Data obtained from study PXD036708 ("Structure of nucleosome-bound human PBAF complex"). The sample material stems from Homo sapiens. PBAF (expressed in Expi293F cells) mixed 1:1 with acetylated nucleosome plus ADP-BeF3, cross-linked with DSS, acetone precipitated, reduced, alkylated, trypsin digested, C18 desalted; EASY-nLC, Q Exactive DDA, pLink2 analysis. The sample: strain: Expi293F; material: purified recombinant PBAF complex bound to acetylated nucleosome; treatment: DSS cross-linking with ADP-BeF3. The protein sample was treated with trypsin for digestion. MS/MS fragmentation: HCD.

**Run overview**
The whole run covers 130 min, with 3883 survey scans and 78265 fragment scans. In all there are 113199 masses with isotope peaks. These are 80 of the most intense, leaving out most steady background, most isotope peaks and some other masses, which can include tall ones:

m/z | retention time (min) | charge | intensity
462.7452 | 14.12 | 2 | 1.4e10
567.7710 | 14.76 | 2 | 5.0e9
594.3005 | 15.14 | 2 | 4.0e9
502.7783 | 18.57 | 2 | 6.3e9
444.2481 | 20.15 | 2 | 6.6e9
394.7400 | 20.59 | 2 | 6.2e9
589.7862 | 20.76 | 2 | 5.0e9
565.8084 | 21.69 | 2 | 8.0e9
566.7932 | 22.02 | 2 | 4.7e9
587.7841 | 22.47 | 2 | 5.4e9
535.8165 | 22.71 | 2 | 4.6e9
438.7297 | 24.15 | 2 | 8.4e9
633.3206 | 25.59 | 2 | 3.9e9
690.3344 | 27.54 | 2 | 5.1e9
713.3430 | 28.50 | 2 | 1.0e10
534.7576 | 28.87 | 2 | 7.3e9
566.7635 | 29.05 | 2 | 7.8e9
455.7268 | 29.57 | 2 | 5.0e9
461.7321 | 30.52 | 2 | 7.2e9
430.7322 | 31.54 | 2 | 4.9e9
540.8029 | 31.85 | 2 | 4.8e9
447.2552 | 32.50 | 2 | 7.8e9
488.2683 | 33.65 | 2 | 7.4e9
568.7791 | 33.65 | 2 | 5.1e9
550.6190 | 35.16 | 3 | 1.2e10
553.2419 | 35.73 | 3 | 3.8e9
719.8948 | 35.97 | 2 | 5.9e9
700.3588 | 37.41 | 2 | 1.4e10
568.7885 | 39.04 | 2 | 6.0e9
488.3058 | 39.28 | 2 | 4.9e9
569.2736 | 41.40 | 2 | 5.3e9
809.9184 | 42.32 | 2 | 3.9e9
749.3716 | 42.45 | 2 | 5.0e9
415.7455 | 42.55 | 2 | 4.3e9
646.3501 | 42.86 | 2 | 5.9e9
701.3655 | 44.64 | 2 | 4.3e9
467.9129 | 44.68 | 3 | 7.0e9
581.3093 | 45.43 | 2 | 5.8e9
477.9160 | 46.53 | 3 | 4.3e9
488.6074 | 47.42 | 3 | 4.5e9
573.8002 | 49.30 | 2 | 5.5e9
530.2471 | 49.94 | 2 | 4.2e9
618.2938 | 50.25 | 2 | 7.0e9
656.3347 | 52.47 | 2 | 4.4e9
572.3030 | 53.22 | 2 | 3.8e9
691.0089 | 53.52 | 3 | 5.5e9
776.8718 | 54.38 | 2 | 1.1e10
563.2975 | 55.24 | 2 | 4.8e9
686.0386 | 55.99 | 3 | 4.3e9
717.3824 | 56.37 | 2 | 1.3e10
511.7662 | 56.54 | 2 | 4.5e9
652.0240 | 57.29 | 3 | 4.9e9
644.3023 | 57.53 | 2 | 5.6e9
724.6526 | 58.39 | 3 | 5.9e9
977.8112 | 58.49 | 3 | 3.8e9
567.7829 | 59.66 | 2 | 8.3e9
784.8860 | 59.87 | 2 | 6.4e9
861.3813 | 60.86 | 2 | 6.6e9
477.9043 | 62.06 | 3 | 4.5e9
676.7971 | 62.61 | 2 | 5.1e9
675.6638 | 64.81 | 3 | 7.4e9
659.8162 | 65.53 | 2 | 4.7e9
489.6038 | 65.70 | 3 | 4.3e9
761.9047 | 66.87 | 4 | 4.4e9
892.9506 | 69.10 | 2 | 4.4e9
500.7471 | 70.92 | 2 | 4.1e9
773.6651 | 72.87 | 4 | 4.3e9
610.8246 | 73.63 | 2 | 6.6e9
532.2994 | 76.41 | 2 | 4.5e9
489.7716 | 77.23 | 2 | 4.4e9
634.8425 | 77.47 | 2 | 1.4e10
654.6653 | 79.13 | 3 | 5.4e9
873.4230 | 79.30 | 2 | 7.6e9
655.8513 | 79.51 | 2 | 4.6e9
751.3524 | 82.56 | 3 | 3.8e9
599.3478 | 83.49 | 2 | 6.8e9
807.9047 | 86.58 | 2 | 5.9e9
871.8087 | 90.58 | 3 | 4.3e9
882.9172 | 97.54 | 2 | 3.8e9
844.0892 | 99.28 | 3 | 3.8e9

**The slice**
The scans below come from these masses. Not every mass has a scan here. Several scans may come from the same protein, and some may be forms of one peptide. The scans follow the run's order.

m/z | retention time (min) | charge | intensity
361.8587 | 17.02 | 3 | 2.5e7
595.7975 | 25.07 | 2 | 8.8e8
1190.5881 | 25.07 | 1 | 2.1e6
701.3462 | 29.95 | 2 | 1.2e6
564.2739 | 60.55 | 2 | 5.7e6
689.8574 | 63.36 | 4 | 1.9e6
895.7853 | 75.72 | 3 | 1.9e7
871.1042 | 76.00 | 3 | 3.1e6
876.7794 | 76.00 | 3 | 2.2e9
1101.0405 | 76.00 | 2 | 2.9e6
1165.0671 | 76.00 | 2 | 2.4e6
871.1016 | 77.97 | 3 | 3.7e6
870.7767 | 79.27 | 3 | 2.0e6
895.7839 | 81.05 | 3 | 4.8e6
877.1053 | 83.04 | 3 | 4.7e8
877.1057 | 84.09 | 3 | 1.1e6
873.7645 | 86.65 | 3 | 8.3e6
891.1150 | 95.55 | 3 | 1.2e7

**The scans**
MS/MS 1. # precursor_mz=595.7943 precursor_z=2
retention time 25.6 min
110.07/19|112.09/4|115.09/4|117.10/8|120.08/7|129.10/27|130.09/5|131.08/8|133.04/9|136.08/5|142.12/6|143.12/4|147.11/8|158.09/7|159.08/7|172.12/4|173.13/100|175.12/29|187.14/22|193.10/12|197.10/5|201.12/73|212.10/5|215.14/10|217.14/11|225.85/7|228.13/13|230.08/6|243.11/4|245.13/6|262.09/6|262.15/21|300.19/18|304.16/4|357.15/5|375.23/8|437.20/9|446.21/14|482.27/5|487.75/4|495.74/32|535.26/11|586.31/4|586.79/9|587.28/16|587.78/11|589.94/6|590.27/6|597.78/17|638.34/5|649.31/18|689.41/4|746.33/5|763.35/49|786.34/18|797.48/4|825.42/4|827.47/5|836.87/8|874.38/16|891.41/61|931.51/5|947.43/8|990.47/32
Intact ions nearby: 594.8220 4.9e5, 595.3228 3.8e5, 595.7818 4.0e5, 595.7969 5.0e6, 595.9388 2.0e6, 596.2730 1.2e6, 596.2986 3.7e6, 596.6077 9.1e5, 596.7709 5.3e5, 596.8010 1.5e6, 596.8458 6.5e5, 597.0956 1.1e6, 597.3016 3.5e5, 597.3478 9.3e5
Shortlist:
#1 SLVQNNC(+57.02)LSR | high, 90%
Fragment matches:
m/z 175.12: y1 +R
m/z 262.15: y2 +S
m/z 375.23: y3 +L
m/z 535.26: y4 +C(+57.02)
m/z 649.31: y5 +N
m/z 763.35: y6 +N
m/z 891.41: y7 +Q
m/z 446.21: y7^2+
m/z 990.47: y8 +V
m/z 495.74: y8^2+
m/z 201.12: b2 +SL
m/z 300.19: b3 +V
m/z 158.09: y1-NH3
m/z 746.33: y6-NH3
m/z 874.38: y7-NH3
m/z 437.20: y7-H2O^2+
m/z 173.13: a2
m/z 586.79: p-H2O^2+
m/z 587.28: p-NH3^2+
m/z 228.13: int VQ
m/z 243.11: int QN
m/z 357.15: int QNN
m/z 112.09: Imm-R-NH3
m/z 133.04: Imm-C(cam)

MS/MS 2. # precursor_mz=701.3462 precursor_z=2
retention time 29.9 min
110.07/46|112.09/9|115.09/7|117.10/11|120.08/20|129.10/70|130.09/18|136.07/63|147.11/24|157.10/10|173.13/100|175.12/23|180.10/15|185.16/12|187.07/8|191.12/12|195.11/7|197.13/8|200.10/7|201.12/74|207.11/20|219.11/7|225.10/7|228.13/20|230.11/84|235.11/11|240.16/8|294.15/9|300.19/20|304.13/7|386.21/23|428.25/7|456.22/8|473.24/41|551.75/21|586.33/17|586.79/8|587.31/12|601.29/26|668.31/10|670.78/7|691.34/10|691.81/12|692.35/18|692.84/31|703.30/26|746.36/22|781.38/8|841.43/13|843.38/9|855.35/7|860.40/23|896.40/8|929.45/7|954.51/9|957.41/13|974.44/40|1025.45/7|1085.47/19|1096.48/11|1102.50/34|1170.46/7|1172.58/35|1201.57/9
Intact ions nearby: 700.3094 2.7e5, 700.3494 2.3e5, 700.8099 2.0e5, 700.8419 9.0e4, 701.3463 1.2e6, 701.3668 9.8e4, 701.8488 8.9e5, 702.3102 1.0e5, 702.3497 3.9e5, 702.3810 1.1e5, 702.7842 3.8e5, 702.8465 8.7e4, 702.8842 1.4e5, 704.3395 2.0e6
Compared with scan 1, this peptide measures about 211.10 Da heavier. The peaks in common include scan 1's b2 and b3. Moved by the same mass: scan 1's y1 to 386.21 (y3 here), y2 to 473.24 (y4 here), y3 to 586.33 (y5 here), y4 to 746.36 (y6 here), y5 to 860.40 (y7 here).
Shortlist:
#1 SLVQNNC(+57.02)LSRPN | very high, 99%
Fragment matches:
m/z 230.11: y2 +PN
m/z 386.21: y3 +R
m/z 473.24: y4 +S
m/z 586.33: y5 +L
m/z 746.36: y6 +C(+57.02)
m/z 860.40: y7 +N
m/z 974.44: y8 +N
m/z 1102.50: y9 +Q
m/z 551.75: y9^2+
m/z 1201.57: y10 +V
m/z 601.29: y10^2+
m/z 201.12: b2 +SL
m/z 300.19: b3 +V
m/z 428.25: b4 +Q
m/z 929.45: b8
m/z 1172.58: b10 +SR
m/z 586.79: b10^2+
m/z 456.22: y4-NH3
m/z 843.38: y7-NH3
m/z 957.41: y8-NH3
m/z 1085.47: y9-NH3
m/z 173.13: a2
m/z 692.84: p-NH3^2+
m/z 228.13: int VQ
m/z 112.09: Imm-R-NH3

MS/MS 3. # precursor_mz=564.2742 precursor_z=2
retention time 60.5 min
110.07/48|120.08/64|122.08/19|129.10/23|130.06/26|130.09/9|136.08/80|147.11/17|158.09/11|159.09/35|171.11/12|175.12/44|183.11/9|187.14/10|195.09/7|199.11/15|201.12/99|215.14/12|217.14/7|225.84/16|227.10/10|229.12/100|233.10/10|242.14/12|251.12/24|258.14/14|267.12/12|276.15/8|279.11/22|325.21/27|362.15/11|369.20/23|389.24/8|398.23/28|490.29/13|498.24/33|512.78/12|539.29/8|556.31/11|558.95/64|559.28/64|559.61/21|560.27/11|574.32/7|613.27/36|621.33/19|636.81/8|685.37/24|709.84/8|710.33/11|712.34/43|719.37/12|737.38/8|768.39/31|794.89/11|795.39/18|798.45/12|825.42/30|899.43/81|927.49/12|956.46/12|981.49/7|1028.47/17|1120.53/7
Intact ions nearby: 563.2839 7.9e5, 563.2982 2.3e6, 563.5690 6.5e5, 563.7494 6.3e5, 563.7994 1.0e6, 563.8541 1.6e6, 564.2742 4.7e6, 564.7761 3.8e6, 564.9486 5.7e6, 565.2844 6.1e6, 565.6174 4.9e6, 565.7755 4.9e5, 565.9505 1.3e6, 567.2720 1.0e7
Shortlist:
#1 VEMFMTIEK | very high, 99%
Fragment matches:
m/z 147.11: y1 +K
m/z 276.15: y2 +E
m/z 389.24: y3 +I
m/z 490.29: y4 +T
m/z 621.33: y5 +M
m/z 768.39: y6 +F
m/z 899.43: y7 +M
m/z 1028.47: y8 +E
m/z 229.12: b2 +VE
m/z 129.10: y1-H2O
m/z 130.09: y1-NH3
m/z 258.14: y2-H2O
m/z 201.12: a2
m/z 120.08: Imm-F

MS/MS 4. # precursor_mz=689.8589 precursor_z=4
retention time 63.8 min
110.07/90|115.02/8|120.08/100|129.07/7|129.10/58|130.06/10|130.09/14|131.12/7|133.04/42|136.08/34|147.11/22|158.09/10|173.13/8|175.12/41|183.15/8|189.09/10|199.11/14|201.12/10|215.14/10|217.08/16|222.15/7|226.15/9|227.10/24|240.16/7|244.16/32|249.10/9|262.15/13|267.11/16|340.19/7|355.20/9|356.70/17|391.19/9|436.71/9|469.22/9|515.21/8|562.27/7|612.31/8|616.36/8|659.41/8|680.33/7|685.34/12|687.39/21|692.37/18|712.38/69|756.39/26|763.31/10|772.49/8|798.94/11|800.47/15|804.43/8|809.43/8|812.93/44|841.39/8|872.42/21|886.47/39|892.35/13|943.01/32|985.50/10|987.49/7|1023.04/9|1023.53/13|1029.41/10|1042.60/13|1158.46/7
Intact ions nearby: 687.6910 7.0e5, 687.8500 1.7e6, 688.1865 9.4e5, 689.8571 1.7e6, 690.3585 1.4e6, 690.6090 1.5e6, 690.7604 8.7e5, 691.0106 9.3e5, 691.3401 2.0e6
Shortlist:
#1 KSLVQNNC(+57.02)LSRPNIFLC(+57.02)PEIEPK | high, 90%
Fragment matches:
m/z 147.11: y1 +K
m/z 244.16: y2 +P
m/z 712.38: y6
m/z 356.70: y6^2+
m/z 436.71: y7^2+ +C(+57.02)
m/z 985.50: y8 +L
m/z 756.39: b13^2+
m/z 812.93: b14^2+ +I
m/z 886.47: b15^2+ +F
m/z 943.01: b16^2+ +L
m/z 129.10: y1-H2O
m/z 130.09: y1-NH3
m/z 226.15: y2-H2O
m/z 355.20: y3-H2O
m/z 199.11: b2-NH3
m/z 173.13: int SL-CO
m/z 201.12: int SL
m/z 227.10: int PE
m/z 340.19: int PEI
m/z 469.22: int PEIE
m/z 120.08: Imm-F
m/z 133.04: Imm-C(cam)

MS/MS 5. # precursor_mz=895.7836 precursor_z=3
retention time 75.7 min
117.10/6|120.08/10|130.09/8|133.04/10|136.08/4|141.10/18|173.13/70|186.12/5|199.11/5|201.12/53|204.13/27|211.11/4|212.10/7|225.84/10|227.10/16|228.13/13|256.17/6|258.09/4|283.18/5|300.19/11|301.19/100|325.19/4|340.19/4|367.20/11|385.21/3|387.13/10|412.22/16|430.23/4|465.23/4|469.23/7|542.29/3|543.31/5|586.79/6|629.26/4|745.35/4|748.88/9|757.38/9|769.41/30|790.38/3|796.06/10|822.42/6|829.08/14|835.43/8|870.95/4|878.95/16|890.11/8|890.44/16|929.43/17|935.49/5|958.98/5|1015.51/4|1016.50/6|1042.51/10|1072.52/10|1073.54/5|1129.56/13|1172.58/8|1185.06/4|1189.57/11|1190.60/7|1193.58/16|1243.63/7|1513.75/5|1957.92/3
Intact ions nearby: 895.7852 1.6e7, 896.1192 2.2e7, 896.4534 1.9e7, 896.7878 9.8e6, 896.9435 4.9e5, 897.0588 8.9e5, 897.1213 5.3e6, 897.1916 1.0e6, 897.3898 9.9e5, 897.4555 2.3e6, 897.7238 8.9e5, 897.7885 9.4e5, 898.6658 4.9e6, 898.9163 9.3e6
Shortlist: unidentified

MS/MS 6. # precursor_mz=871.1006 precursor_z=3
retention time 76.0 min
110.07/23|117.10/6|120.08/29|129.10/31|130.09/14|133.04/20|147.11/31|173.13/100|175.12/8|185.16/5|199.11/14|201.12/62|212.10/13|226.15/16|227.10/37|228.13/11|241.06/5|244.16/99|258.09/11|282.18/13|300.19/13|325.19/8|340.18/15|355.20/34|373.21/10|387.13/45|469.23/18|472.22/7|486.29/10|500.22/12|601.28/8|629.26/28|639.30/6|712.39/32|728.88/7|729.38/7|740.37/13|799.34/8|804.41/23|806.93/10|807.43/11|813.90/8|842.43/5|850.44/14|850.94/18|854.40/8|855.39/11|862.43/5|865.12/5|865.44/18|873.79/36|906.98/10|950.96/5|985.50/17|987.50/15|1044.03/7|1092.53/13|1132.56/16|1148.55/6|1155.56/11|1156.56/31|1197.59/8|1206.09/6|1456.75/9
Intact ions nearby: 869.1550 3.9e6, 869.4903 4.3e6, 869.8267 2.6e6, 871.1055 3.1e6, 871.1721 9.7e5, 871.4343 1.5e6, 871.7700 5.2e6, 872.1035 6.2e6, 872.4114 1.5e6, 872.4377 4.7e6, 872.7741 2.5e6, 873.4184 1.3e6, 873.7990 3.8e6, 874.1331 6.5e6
Against scan 4, the neutral mass is about 145.13 Da lighter. Shared peaks include scan 4's y1, y2, y6 and y8. Shifted by that mass, divided by the ion's charge: scan 4's b14^2+ to 740.37 (b13^2+ here), b15^2+ to 813.90 (b14^2+ here).
Shortlist:
#1 SLVQN(-17.03)NC(+57.02)LSRPNIFLC(+57.02)PEIEPK | low, 60%
#2 SLVQNN(-17.03)C(+57.02)LSRPNIFLC(+57.02)PEIEPK | very low, 10%
#3 something else | very low, 30%
Fragment matches for the first candidate:
m/z 147.11: y1 +K
m/z 244.16: y2 +P
m/z 373.21: y3 +E
m/z 486.29: y4 +I
m/z 712.39: y6 +PE
m/z 985.50: y8 +LC(+57.02)
m/z 1132.56: y9 +F
m/z 1456.75: y12 +PNI
m/z 728.88: y12^2+
m/z 806.93: y13^2+ +R
m/z 850.44: y14^2+ +S
m/z 906.98: y15^2+ +L
m/z 1044.03: y17^2+ +NC(+57.02)
m/z 1092.53: y18^2+ +N(-17.03)
m/z 1156.56: y19^2+ +Q
m/z 1206.09: y20^2+ +V
m/z 201.12: b2 +SL
m/z 300.19: b3 +V
m/z 639.30: b6 +QN(-17.03)N
m/z 799.34: b7 +C(+57.02)
m/z 1155.56: b10 +LSR
m/z 740.37: b13^2+ +PNI
m/z 813.90: b14^2+ +F
m/z 129.10: y1-H2O
m/z 130.09: y1-NH3
m/z 226.15: y2-H2O
m/z 355.20: y3-H2O
m/z 854.40: y7-H2O
m/z 855.39: y7-NH3
m/z 1197.59: y20-NH3^2+
m/z 282.18: b3-H2O
m/z 173.13: a2
m/z 865.44: p-NH3^3+
m/z 199.11: int PE-CO
m/z 212.10: int PN
m/z 227.10: int PE
m/z 228.13: int VQ
m/z 258.09: int C(+57.02)P
m/z 325.19: int PNI
m/z 340.18: int PEI
m/z 387.13: int C(+57.02)PE
m/z 469.23: int PEIE
m/z 120.08: Imm-F
m/z 133.04: Imm-C(cam)
m/z 729.38: y12^2+ 13C
m/z 807.43: y13^2+ 13C
m/z 850.94: y14^2+ 13C

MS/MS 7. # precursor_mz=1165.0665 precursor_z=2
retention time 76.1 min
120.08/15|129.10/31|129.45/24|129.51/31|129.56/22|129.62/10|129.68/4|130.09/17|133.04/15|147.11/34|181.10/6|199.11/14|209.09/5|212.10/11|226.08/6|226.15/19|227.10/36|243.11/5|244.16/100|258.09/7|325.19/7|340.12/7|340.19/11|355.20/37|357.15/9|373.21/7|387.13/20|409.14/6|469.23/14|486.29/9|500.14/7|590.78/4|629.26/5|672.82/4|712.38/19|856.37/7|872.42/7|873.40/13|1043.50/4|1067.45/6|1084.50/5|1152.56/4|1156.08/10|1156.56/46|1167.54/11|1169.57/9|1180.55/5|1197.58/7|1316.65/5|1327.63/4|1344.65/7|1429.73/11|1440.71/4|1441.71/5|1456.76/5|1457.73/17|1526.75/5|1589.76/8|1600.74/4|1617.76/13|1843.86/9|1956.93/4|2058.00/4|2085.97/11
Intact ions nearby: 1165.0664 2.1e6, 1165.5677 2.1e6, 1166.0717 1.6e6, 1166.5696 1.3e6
Against scan 4, the neutral mass is about 427.29 Da lighter. Shared peaks include that scan's y1, y2 and y6. Shifted by that mass, divided by the ion's charge: scan 4's b15^2+ to 672.82 (b11^2+ here).
Shortlist:
#1 QNNC(+57.02)LSRPNIFLC(+57.02)PEIEPK | very high, 99%
Fragment matches:
m/z 147.11: y1 +K
m/z 244.16: y2 +P
m/z 373.21: y3 +E
m/z 486.29: y4 +I
m/z 712.38: y6 +PE
m/z 872.42: y7 +C(+57.02)
m/z 1456.76: y12
m/z 243.11: b2 +QN
m/z 357.15: b3 +N
m/z 873.40: b7
m/z 1084.50: b9 +PN
m/z 1197.58: b10 +I
m/z 1344.65: b11 +F
m/z 672.82: b11^2+
m/z 1457.73: b12 +L
m/z 1617.76: b13 +C(+57.02)
m/z 1843.86: b15 +PE
m/z 1956.93: b16 +I
m/z 2085.97: b17 +E
m/z 1043.50: b17^2+
m/z 129.10: y1-H2O
m/z 130.09: y1-NH3
m/z 226.15: y2-H2O
m/z 355.20: y3-H2O
m/z 226.08: b2-NH3
m/z 340.12: b3-NH3
m/z 856.37: b7-NH3
m/z 1180.55: b10-NH3
m/z 590.78: b10-NH3^2+
m/z 1327.63: b11-NH3
m/z 1440.71: b12-NH3
m/z 1600.74: b13-NH3
m/z 1316.65: a11
m/z 1429.73: a12
m/z 1589.76: a13
m/z 1156.08: p-H2O^2+
m/z 1156.56: p-NH3^2+
m/z 199.11: int PE-CO
m/z 209.09: int PE-H2O
m/z 212.10: int PN
m/z 227.10: int PE
m/z 258.09: int C(+57.02)P
m/z 325.19: int PNI
m/z 340.19: int PEI
m/z 387.13: int C(+57.02)PE
m/z 469.23: int PEIE
m/z 120.08: Imm-F
m/z 133.04: Imm-C(cam)
m/z 1441.71: b12-NH3 13C

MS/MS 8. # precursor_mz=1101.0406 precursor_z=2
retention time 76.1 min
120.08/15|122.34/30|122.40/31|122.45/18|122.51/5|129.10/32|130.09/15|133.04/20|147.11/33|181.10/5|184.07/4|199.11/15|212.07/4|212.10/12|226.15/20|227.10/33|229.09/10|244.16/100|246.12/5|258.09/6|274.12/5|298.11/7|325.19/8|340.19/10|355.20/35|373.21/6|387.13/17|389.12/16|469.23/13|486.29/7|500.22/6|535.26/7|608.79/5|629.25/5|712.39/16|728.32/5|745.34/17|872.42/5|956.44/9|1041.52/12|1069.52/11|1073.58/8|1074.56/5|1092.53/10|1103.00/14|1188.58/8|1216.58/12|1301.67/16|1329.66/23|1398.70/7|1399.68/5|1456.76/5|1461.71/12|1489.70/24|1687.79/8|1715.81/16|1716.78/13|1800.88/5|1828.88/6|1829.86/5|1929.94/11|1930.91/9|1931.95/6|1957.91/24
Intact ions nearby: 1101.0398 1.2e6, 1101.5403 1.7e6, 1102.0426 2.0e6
Relative to scan 7, this peptide measures about 128.05 Da lighter. The two peak together, so the shorter may have broken off the longer in the ion source. Shared peaks include that scan's y1, y2, y3, y4, y6, y7 and y12. Moved by the same mass: that scan's b3 to 229.09 (b2 here), b7 to 745.34 (b6 here), b9 to 956.44 (b8 here), b10 to 1069.52 (b9 here), b11 to 1216.58 (b10 here).
Shortlist:
#1 NNC(+57.02)LSRPNIFLC(+57.02)PEIEPK | very high, 99%
Fragment matches:
m/z 147.11: y1 +K
m/z 244.16: y2 +P
m/z 373.21: y3 +E
m/z 486.29: y4 +I
m/z 712.39: y6 +PE
m/z 872.42: y7 +C(+57.02)
m/z 1456.76: y12
m/z 229.09: b2 +NN
m/z 389.12: b3 +C(+57.02)
m/z 745.34: b6 +LSR
m/z 956.44: b8 +PN
m/z 1069.52: b9 +I
m/z 535.26: b9^2+
m/z 1216.58: b10 +F
m/z 608.79: b10^2+
m/z 1329.66: b11 +L
m/z 1489.70: b12 +C(+57.02)
m/z 1715.81: b14 +PE
m/z 1828.88: b15 +I
m/z 1957.91: b16 +E
m/z 129.10: y1-H2O
m/z 130.09: y1-NH3
m/z 226.15: y2-H2O
m/z 355.20: y3-H2O
m/z 212.07: b2-NH3
m/z 728.32: b6-NH3
m/z 1041.52: a9
m/z 1188.58: a10
m/z 1301.67: a11
m/z 1461.71: a12
m/z 1687.79: a14
m/z 1800.88: a15
m/z 1092.53: p-NH3^2+
m/z 199.11: int PE-CO
m/z 212.10: int PN
m/z 227.10: int PE
m/z 246.12: int C(+57.02)L-CO
m/z 258.09: int C(+57.02)P
m/z 274.12: int C(+57.02)L
m/z 325.19: int PNI
m/z 340.19: int PEI
m/z 387.13: int C(+57.02)PE
m/z 469.23: int PEIE
m/z 120.08: Imm-F
m/z 133.04: Imm-C(cam)

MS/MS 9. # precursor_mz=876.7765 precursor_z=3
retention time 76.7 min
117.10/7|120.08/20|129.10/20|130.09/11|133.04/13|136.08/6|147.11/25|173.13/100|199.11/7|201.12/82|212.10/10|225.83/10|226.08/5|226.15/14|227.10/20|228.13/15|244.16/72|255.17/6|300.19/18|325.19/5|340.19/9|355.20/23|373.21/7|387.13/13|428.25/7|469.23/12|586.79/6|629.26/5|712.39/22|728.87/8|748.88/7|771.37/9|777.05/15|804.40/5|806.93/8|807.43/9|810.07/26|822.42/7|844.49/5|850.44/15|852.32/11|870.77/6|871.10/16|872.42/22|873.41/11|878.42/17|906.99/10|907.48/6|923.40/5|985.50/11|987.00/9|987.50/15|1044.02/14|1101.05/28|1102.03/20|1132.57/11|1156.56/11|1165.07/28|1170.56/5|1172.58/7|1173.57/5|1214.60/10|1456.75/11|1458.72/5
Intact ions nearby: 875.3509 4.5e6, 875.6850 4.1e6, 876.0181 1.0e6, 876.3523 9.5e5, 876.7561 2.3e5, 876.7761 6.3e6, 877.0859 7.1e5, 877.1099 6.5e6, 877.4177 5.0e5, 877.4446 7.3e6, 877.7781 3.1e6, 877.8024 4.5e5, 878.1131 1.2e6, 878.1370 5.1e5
Against scan 4, this peptide measures about 128.10 Da lighter. Shared peaks include scan 4's y1, y2, y6 and y8. Moved by the same mass, divided by the ion's charge: scan 4's b14^2+ to 748.88 (b13^2+ here), b15^2+ to 822.42 (b14^2+ here).
Shortlist:
#1 SLVQNNC(+57.02)LSRPNIFLC(+57.02)PEIEPK | very high, 99%
Fragment matches:
m/z 147.11: y1 +K
m/z 244.16: y2 +P
m/z 373.21: y3 +E
m/z 712.39: y6 +PEI
m/z 872.42: y7 +C(+57.02)
m/z 985.50: y8 +L
m/z 1132.57: y9 +F
m/z 1456.75: y12 +PNI
m/z 728.87: y12^2+
m/z 806.93: y13^2+ +R
m/z 850.44: y14^2+ +S
m/z 987.00: y16^2+ +C(+57.02)L
m/z 1044.02: y17^2+ +N
m/z 1101.05: y18^2+ +N
m/z 1165.07: y19^2+ +Q
m/z 777.05: y19^3+
m/z 1214.60: y20^2+ +V
m/z 810.07: y20^3+
m/z 201.12: b2 +SL
m/z 300.19: b3 +V
m/z 428.25: b4 +Q
m/z 1172.58: b10
m/z 586.79: b10^2+
m/z 748.88: b13^2+ +PNI
m/z 822.42: b14^2+ +F
m/z 129.10: y1-H2O
m/z 130.09: y1-NH3
m/z 226.15: y2-H2O
m/z 355.20: y3-H2O
m/z 1156.56: y19-NH3^2+
m/z 173.13: a2
m/z 870.77: p-H2O^3+
m/z 871.10: p-NH3^3+
m/z 199.11: int PE-CO
m/z 212.10: int PN
m/z 227.10: int PE
m/z 228.13: int VQ
m/z 325.19: int PNI
m/z 340.19: int PEI
m/z 387.13: int C(+57.02)PE
m/z 469.23: int PEIE
m/z 120.08: Imm-F
m/z 133.04: Imm-C(cam)
m/z 807.43: y13^2+ 13C
m/z 987.50: y16^2+ 13C

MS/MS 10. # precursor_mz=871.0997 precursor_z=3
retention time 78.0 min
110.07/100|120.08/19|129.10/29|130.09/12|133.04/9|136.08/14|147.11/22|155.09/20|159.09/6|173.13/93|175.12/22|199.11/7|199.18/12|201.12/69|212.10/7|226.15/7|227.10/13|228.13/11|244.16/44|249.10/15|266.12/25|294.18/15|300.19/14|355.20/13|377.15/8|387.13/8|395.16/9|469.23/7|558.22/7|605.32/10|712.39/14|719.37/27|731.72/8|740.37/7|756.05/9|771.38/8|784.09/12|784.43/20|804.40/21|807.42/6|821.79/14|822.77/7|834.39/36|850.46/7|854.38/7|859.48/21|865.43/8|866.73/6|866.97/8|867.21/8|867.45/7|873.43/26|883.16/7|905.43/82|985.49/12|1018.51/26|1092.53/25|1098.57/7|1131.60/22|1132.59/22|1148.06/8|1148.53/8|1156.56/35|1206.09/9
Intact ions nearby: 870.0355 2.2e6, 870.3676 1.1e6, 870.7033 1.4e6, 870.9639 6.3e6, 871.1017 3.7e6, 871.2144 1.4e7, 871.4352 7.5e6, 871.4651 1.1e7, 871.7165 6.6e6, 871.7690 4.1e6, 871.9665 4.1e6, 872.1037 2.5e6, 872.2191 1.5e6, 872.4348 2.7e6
Shortlist:
#1 SLVQNNC(+57.02)LSRPN(-17.03)IFLC(+57.02)PEIEPK | very low, 15%
#2 SLVQNN(-17.03)C(+57.02)LSRPNIFLC(+57.02)PEIEPK | very low, 10%
#3 SLVQN(-17.03)NC(+57.02)LSRPNIFLC(+57.02)PEIEPK | very low, 10%
#4 something else | moderate, 65%
Fragment matches for the first candidate:
m/z 147.11: y1 +K
m/z 244.16: y2 +P
m/z 712.39: y6
m/z 985.49: y8 +LC(+57.02)
m/z 1092.53: y18^2+
m/z 1156.56: y19^2+ +Q
m/z 771.38: y19^3+
m/z 1206.09: y20^2+ +V
m/z 804.40: y20^3+
m/z 201.12: b2 +SL
m/z 300.19: b3 +V
m/z 740.37: b13^2+
m/z 129.10: y1-H2O
m/z 130.09: y1-NH3
m/z 226.15: y2-H2O
m/z 355.20: y3-H2O
m/z 173.13: a2
m/z 865.43: p-NH3^3+
m/z 387.13: int C(+57.02)PE
m/z 469.23: int PEIE
m/z 120.08: Imm-F
m/z 133.04: Imm-C(cam)

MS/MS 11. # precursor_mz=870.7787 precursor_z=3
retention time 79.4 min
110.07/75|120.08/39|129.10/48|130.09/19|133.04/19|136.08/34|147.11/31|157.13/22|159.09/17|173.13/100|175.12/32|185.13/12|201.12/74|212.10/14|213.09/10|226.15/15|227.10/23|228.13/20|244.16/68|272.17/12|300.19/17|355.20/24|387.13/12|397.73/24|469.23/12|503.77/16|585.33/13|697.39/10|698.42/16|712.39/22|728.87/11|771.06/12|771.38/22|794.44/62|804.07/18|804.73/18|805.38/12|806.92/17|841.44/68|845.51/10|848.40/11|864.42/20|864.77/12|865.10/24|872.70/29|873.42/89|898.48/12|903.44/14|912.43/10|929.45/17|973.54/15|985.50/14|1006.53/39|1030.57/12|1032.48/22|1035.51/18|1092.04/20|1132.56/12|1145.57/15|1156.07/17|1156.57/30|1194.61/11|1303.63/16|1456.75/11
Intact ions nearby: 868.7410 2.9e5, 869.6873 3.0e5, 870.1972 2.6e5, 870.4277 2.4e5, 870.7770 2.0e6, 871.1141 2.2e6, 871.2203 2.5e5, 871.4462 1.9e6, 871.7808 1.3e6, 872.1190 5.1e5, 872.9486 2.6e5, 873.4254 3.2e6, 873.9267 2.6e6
Relative to scan 9, the neutral mass is about 17.99 Da lighter. Shared peaks include that scan's y1, y2, y6, y8, y9, y12, y12^2+ and y13^2+. Moved by the same mass, divided by the ion's charge: scan 9's y14^2+ to 841.44, y18^2+ to 1092.04, y19^2+ to 1156.07, y20^3+ to 804.07.
Shortlist:
#1 SLVQNNC(+57.02)LS(-18.01)RPNIFLC(+57.02)PEIEPK | high, 90%
Fragment matches:
m/z 147.11: y1 +K
m/z 244.16: y2 +P
m/z 712.39: y6
m/z 985.50: y8 +LC(+57.02)
m/z 1132.56: y9 +F
m/z 1456.75: y12 +PNI
m/z 728.87: y12^2+
m/z 806.92: y13^2+ +R
m/z 841.44: y14^2+ +S(-18.01)
m/z 1092.04: y18^2+
m/z 1156.07: y19^2+ +Q
m/z 804.07: y20^3+ +V
m/z 201.12: b2 +SL
m/z 300.19: b3 +V
m/z 929.45: b8
m/z 129.10: y1-H2O
m/z 130.09: y1-NH3
m/z 226.15: y2-H2O
m/z 355.20: y3-H2O
m/z 912.43: b8-NH3
m/z 173.13: a2
m/z 864.77: p-H2O^3+
m/z 865.10: p-NH3^3+
m/z 387.13: int C(+57.02)PE
m/z 469.23: int PEIE
m/z 585.33: int PNIFL
m/z 120.08: Imm-F
m/z 133.04: Imm-C(cam)
m/z 1156.57: y19^2+ 13C

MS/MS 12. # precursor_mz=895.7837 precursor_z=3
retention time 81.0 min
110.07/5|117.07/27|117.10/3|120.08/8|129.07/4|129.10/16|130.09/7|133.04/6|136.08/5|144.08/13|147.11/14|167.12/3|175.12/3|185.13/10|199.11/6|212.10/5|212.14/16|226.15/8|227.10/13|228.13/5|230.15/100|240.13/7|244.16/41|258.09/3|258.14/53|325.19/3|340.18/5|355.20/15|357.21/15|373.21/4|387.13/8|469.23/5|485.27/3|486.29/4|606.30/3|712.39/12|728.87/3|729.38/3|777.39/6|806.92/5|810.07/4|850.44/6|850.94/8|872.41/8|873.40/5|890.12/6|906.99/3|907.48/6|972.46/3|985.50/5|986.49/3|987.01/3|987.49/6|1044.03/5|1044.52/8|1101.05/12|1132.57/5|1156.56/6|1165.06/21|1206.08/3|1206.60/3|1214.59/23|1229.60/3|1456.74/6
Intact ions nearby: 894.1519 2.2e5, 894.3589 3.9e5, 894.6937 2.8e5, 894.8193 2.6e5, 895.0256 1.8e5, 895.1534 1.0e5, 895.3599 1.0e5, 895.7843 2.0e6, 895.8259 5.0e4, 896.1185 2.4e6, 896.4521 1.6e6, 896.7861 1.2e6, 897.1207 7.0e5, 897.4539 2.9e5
Against scan 9, the neutral mass is about 57.02 Da heavier. The peaks in common include scan 9's y13^2+, y14^2+, y16^2+, y17^2+, y18^2+, y19^2+, y20^2+ and y20^3+. Shifted by that mass, divided by the ion's charge: that scan's b2 to 258.14, b3 to 357.21, b4 to 485.27, b10 to 1229.60, b13^2+ to 777.39.
Shortlist:
#1 (+57.02)-SLVQNNC(+57.02)LSRPNIFLC(+57.02)PEIEPK | moderate, 70%
#2 something else | very low, 30%
Fragment matches:
m/z 147.11: y1 +K
m/z 244.16: y2 +P
m/z 373.21: y3 +E
m/z 486.29: y4 +I
m/z 712.39: y6 +PE
m/z 872.41: y7 +C(+57.02)
m/z 985.50: y8 +L
m/z 1132.57: y9 +F
m/z 1456.74: y12 +PNI
m/z 728.87: y12^2+
m/z 806.92: y13^2+ +R
m/z 850.44: y14^2+ +S
m/z 906.99: y15^2+ +L
m/z 987.01: y16^2+ +C(+57.02)
m/z 1044.03: y17^2+ +N
m/z 1101.05: y18^2+ +N
m/z 1165.06: y19^2+ +Q
m/z 1214.59: y20^2+ +V
m/z 810.07: y20^3+
m/z 258.14: b2 +(+57.02)-SL
m/z 357.21: b3 +V
m/z 485.27: b4 +Q
m/z 1229.60: b10
m/z 777.39: b13^2+ +PNI
m/z 850.94: b14^2+ +F
m/z 907.48: b15^2+ +L
m/z 987.49: b16^2+ +C(+57.02)
m/z 129.10: y1-H2O
m/z 130.09: y1-NH3
m/z 226.15: y2-H2O
m/z 355.20: y3-H2O
m/z 1156.56: y19-NH3^2+
m/z 1206.08: y20-NH3^2+
m/z 240.13: b2-H2O
m/z 606.30: b10-H2O^2+
m/z 117.07: a1
m/z 230.15: a2
m/z 890.12: p-NH3^3+
m/z 199.11: int PE-CO
m/z 212.10: int PN
m/z 227.10: int PE
m/z 228.13: int VQ
m/z 325.19: int PNI
m/z 340.18: int PEI
m/z 387.13: int C(+57.02)PE
m/z 469.23: int PEIE
m/z 120.08: Imm-F
m/z 133.04: Imm-C(cam)
m/z 729.38: y12^2+ 13C

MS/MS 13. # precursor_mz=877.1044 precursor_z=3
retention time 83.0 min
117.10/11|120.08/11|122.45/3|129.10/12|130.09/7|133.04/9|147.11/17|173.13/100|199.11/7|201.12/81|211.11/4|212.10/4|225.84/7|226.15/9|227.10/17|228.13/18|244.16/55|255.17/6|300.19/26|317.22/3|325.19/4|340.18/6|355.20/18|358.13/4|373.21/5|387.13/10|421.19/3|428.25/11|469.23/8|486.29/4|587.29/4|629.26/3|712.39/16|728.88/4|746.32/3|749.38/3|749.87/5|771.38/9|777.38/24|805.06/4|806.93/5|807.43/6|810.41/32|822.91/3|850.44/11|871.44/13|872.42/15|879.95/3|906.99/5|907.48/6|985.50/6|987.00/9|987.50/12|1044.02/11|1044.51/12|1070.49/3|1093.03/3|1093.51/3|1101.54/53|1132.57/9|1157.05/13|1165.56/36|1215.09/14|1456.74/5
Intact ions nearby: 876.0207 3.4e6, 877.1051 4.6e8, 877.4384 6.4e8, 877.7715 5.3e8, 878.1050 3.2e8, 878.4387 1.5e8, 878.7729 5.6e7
Against scan 9, this peptide measures about 0.98 Da heavier. The peaks in common include that scan's y7, y8, y9, y12, y12^2+, y13^2+, y14^2+ and y16^2+. Moved by the same mass, divided by the ion's charge: that scan's b10^2+ to 587.29, b13^2+ to 749.38, b14^2+ to 822.91, y17^2+ to 1044.51, y18^2+ to 1101.54.
Shortlist:
#1 SLVQNN(+0.98)C(+57.02)LSRPNIFLC(+57.02)PEIEPK | low, 55%
#2 SLVQN(+0.98)NC(+57.02)LSRPNIFLC(+57.02)PEIEPK | low, 40%
Fragment matches for the first candidate:
m/z 147.11: y1 +K
m/z 244.16: y2 +P
m/z 373.21: y3 +E
m/z 486.29: y4 +I
m/z 712.39: y6 +PE
m/z 872.42: y7 +C(+57.02)
m/z 985.50: y8 +L
m/z 1132.57: y9 +F
m/z 1456.74: y12 +PNI
m/z 728.88: y12^2+
m/z 806.93: y13^2+ +R
m/z 850.44: y14^2+ +S
m/z 906.99: y15^2+ +L
m/z 987.00: y16^2+ +C(+57.02)
m/z 1044.51: y17^2+ +N(+0.98)
m/z 1101.54: y18^2+ +N
m/z 1165.56: y19^2+ +Q
m/z 777.38: y19^3+
m/z 1215.09: y20^2+ +V
m/z 810.41: y20^3+
m/z 201.12: b2 +SL
m/z 300.19: b3 +V
m/z 428.25: b4 +Q
m/z 587.29: b10^2+
m/z 749.38: b13^2+ +PNI
m/z 822.91: b14^2+ +F
m/z 129.10: y1-H2O
m/z 130.09: y1-NH3
m/z 226.15: y2-H2O
m/z 355.20: y3-H2O
m/z 1093.03: y18-NH3^2+
m/z 1157.05: y19-NH3^2+
m/z 173.13: a2
m/z 871.44: p-NH3^3+
m/z 199.11: int PE-CO
m/z 212.10: int PN
m/z 227.10: int PE
m/z 228.13: int VQ
m/z 325.19: int PNI
m/z 340.18: int PEI
m/z 358.13: int QNN(+0.98)
m/z 387.13: int C(+57.02)PE
m/z 421.19: int FLC(+57.02)
m/z 469.23: int PEIE
m/z 120.08: Imm-F
m/z 133.04: Imm-C(cam)
m/z 807.43: y13^2+ 13C
m/z 907.48: y15^2+ 13C
m/z 987.50: y16^2+ 13C

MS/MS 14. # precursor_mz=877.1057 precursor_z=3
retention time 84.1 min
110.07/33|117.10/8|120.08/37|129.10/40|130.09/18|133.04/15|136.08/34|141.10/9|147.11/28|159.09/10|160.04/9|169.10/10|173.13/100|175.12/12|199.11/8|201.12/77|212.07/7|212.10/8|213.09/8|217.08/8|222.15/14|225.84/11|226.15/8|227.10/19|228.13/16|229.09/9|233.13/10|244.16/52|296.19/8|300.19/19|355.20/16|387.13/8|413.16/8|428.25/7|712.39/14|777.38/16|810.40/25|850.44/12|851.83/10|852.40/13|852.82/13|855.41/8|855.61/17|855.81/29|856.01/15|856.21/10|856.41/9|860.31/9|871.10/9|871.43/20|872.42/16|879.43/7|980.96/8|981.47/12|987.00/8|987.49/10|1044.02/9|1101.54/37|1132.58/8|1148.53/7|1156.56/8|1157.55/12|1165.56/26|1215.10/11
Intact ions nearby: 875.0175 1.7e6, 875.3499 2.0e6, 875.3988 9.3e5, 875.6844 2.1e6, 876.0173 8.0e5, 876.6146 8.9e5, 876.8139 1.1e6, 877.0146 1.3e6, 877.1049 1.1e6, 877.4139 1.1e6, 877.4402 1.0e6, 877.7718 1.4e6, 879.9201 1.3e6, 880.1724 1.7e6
Compared with scan 9, the neutral mass is about 0.99 Da heavier. Recurring here: scan 9's y1, y2, y6, y7, y9, y14^2+, y16^2+ and y17^2+. Shifted by that mass, divided by the ion's charge: scan 9's y18^2+ to 1101.54, y19^2+ to 1165.56, y19^3+ to 777.38, y20^2+ to 1215.10, y20^3+ to 810.40.
Shortlist:
#1 SLVQN(+0.98)NC(+57.02)LSRPNIFLC(+57.02)PEIEPK | high, 90%
#2 SLVQNN(+0.98)C(+57.02)LSRPNIFLC(+57.02)PEIEPK | very low, 10%
Fragment matches for the first candidate:
m/z 147.11: y1 +K
m/z 244.16: y2 +P
m/z 712.39: y6
m/z 872.42: y7 +C(+57.02)
m/z 1132.58: y9 +FL
m/z 850.44: y14^2+
m/z 987.00: y16^2+ +C(+57.02)L
m/z 1044.02: y17^2+ +N
m/z 1101.54: y18^2+ +N(+0.98)
m/z 1165.56: y19^2+ +Q
m/z 777.38: y19^3+
m/z 1215.10: y20^2+ +V
m/z 810.40: y20^3+
m/z 201.12: b2 +SL
m/z 300.19: b3 +V
m/z 428.25: b4 +Q
m/z 129.10: y1-H2O
m/z 130.09: y1-NH3
m/z 226.15: y2-H2O
m/z 355.20: y3-H2O
m/z 1156.56: b10-NH3
m/z 173.13: a2
m/z 871.10: p-H2O^3+
m/z 871.43: p-NH3^3+
m/z 199.11: int PE-CO
m/z 212.10: int PN
m/z 227.10: int PE
m/z 228.13: int VQ
m/z 387.13: int C(+57.02)PE
m/z 120.08: Imm-F
m/z 133.04: Imm-C(cam)

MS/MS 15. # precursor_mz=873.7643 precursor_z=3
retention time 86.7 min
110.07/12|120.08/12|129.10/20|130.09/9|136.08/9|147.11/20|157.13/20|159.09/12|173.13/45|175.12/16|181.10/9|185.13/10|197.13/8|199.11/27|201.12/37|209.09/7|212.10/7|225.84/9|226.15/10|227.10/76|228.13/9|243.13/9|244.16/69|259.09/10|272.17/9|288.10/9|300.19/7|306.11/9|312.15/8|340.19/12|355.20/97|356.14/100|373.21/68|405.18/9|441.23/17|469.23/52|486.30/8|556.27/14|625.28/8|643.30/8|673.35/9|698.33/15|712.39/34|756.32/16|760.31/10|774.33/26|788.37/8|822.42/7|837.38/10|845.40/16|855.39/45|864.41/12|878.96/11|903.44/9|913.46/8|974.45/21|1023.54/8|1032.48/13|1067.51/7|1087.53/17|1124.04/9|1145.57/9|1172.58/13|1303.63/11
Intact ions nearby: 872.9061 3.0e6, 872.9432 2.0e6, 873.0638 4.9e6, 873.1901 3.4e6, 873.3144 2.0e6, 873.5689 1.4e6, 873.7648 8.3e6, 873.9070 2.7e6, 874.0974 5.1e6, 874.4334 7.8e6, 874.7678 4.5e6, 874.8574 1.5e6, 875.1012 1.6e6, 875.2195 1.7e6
Shortlist:
#1 SLVQNNC(+57.02)LSRPNIFLC(+47.98)PEIEPK | low, 40%
#2 something else | low, 60%
Fragment matches:
m/z 147.11: y1 +K
m/z 244.16: y2 +P
m/z 373.21: y3 +E
m/z 486.30: y4 +I
m/z 712.39: y6 +PE
m/z 201.12: b2 +SL
m/z 300.19: b3 +V
m/z 1172.58: b10
m/z 822.42: b14^2+
m/z 878.96: b15^2+ +L
m/z 1067.51: b18^2+ +C(+47.98)PE
m/z 1124.04: b19^2+ +I
m/z 129.10: y1-H2O
m/z 130.09: y1-NH3
m/z 226.15: y2-H2O
m/z 355.20: y3-H2O
m/z 1087.53: y18-H2O^2+
m/z 173.13: a2
m/z 340.19: int PEI
m/z 469.23: int PEIE
m/z 120.08: Imm-F

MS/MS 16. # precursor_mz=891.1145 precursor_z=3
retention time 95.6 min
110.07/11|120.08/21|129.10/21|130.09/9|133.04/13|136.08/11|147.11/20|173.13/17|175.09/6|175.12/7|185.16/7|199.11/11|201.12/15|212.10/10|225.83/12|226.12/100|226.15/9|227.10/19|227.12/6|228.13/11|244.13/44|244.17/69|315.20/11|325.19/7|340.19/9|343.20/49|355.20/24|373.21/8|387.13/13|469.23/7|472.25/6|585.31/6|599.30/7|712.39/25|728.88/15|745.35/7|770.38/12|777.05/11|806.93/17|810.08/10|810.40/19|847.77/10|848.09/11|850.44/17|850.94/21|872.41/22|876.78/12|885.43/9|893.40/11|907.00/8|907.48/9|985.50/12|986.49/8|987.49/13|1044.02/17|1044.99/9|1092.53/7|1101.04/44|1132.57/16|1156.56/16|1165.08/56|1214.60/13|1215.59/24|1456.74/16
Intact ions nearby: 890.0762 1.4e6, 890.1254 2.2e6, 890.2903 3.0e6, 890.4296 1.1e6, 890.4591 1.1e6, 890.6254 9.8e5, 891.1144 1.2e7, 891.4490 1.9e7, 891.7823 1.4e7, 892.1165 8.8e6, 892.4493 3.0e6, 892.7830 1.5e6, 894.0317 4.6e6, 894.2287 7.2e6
Compared with scan 9, this peptide measures about 43.01 Da heavier. Recurring here: that scan's y12, y12^2+, y13^2+, y14^2+, y17^2+, y18^2+, y19^2+ and y19^3+. Moved by the same mass, divided by the ion's charge: scan 9's b2 to 244.13, b3 to 343.20, b10 to 1215.59, b13^2+ to 770.38.
Shortlist:
#1 (+43.01)-SLVQNNC(+57.02)LSRPNIFLC(+57.02)PEIEPK | high, 90%
Fragment matches:
m/z 147.11: y1 +K
m/z 244.17: y2 +P
m/z 373.21: y3 +E
m/z 712.39: y6 +PEI
m/z 872.41: y7 +C(+57.02)
m/z 985.50: y8 +L
m/z 1132.57: y9 +F
m/z 1456.74: y12 +PNI
m/z 728.88: y12^2+
m/z 806.93: y13^2+ +R
m/z 850.44: y14^2+ +S
m/z 907.00: y15^2+ +L
m/z 1044.02: y17^2+ +NC(+57.02)
m/z 1101.04: y18^2+ +N
m/z 1165.08: y19^2+ +Q
m/z 777.05: y19^3+
m/z 847.77: y21^3+ +LV
m/z 244.13: b2 +(+43.01)-SL
m/z 343.20: b3 +V
m/z 585.31: b5 +QN
m/z 1215.59: b10
m/z 770.38: b13^2+ +PNI
m/z 1214.60: b20^2+
m/z 129.10: y1-H2O
m/z 130.09: y1-NH3
m/z 226.15: y2-H2O
m/z 355.20: y3-H2O
m/z 1092.53: y18-NH3^2+
m/z 1156.56: y19-NH3^2+
m/z 226.12: b2-H2O
m/z 325.19: b3-H2O
m/z 599.30: b10-H2O^2+
m/z 315.20: a3
m/z 885.43: p-NH3^3+
m/z 173.13: int LS-CO
m/z 201.12: int LS
m/z 212.10: int PN
m/z 228.13: int VQ
m/z 340.19: int PEI
m/z 387.13: int C(+57.02)PE
m/z 469.23: int PEIE
m/z 120.08: Imm-F
m/z 133.04: Imm-C(cam)
m/z 227.12: b2-H2O 13C
m/z 850.94: y14^2+ 13C

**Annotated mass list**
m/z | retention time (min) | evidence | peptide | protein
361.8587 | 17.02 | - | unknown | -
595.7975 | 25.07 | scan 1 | SLVQNNC(+57.02)LSR | SMARCC2
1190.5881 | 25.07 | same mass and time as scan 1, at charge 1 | SLVQNNC(+57.02)LSR | SMARCC2
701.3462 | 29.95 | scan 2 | SLVQNNC(+57.02)LSRPN | SMARCC2
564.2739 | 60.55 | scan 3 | VEMFMTIEK | SMARCC2
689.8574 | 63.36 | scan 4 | KSLVQNNC(+57.02)LSRPNIFLC(+57.02)PEIEPK | SMARCC2
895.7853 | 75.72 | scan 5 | unknown | -
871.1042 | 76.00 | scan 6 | SLVQN(-17.03)NC(+57.02)LSRPNIFLC(+57.02)PEIEPK (uncertain) | SMARCC2, if the peptide is right
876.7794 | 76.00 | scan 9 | SLVQNNC(+57.02)LSRPNIFLC(+57.02)PEIEPK | SMARCC2
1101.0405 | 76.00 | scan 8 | NNC(+57.02)LSRPNIFLC(+57.02)PEIEPK | SMARCC2
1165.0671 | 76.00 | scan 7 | QNNC(+57.02)LSRPNIFLC(+57.02)PEIEPK | SMARCC2
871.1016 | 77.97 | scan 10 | SLVQNNC(+57.02)LSRPN(-17.03)IFLC(+57.02)PEIEPK (only a guess) | SMARCC2, if the peptide is right
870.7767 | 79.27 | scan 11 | SLVQNNC(+57.02)LS(-18.01)RPNIFLC(+57.02)PEIEPK | SMARCC2
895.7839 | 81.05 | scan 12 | (+57.02)-SLVQNNC(+57.02)LSRPNIFLC(+57.02)PEIEPK (uncertain) | SMARCC2, if the peptide is right
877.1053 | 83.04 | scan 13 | SLVQNN(+0.98)C(+57.02)LSRPNIFLC(+57.02)PEIEPK (site uncertain) | SMARCC2
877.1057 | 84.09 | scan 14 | SLVQN(+0.98)NC(+57.02)LSRPNIFLC(+57.02)PEIEPK (site uncertain) | SMARCC2
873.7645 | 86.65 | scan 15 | SLVQNNC(+57.02)LSRPNIFLC(+47.98)PEIEPK (only a guess) | SMARCC2, if the peptide is right
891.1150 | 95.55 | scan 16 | (+43.01)-SLVQNNC(+57.02)LSRPNIFLC(+57.02)PEIEPK | SMARCC2

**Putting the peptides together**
- Scans 1, 2, 3, 4, 7, 8, 9, 11, 13, 14 and 16: 7 peptides of SWI/SNF complex subunit SMARCC2 (SMARCC2, Q8TAQ2). These scans cover residues 121-151 of its 1214 residues. Scans 6, 10, 12 and 15 may belong here too.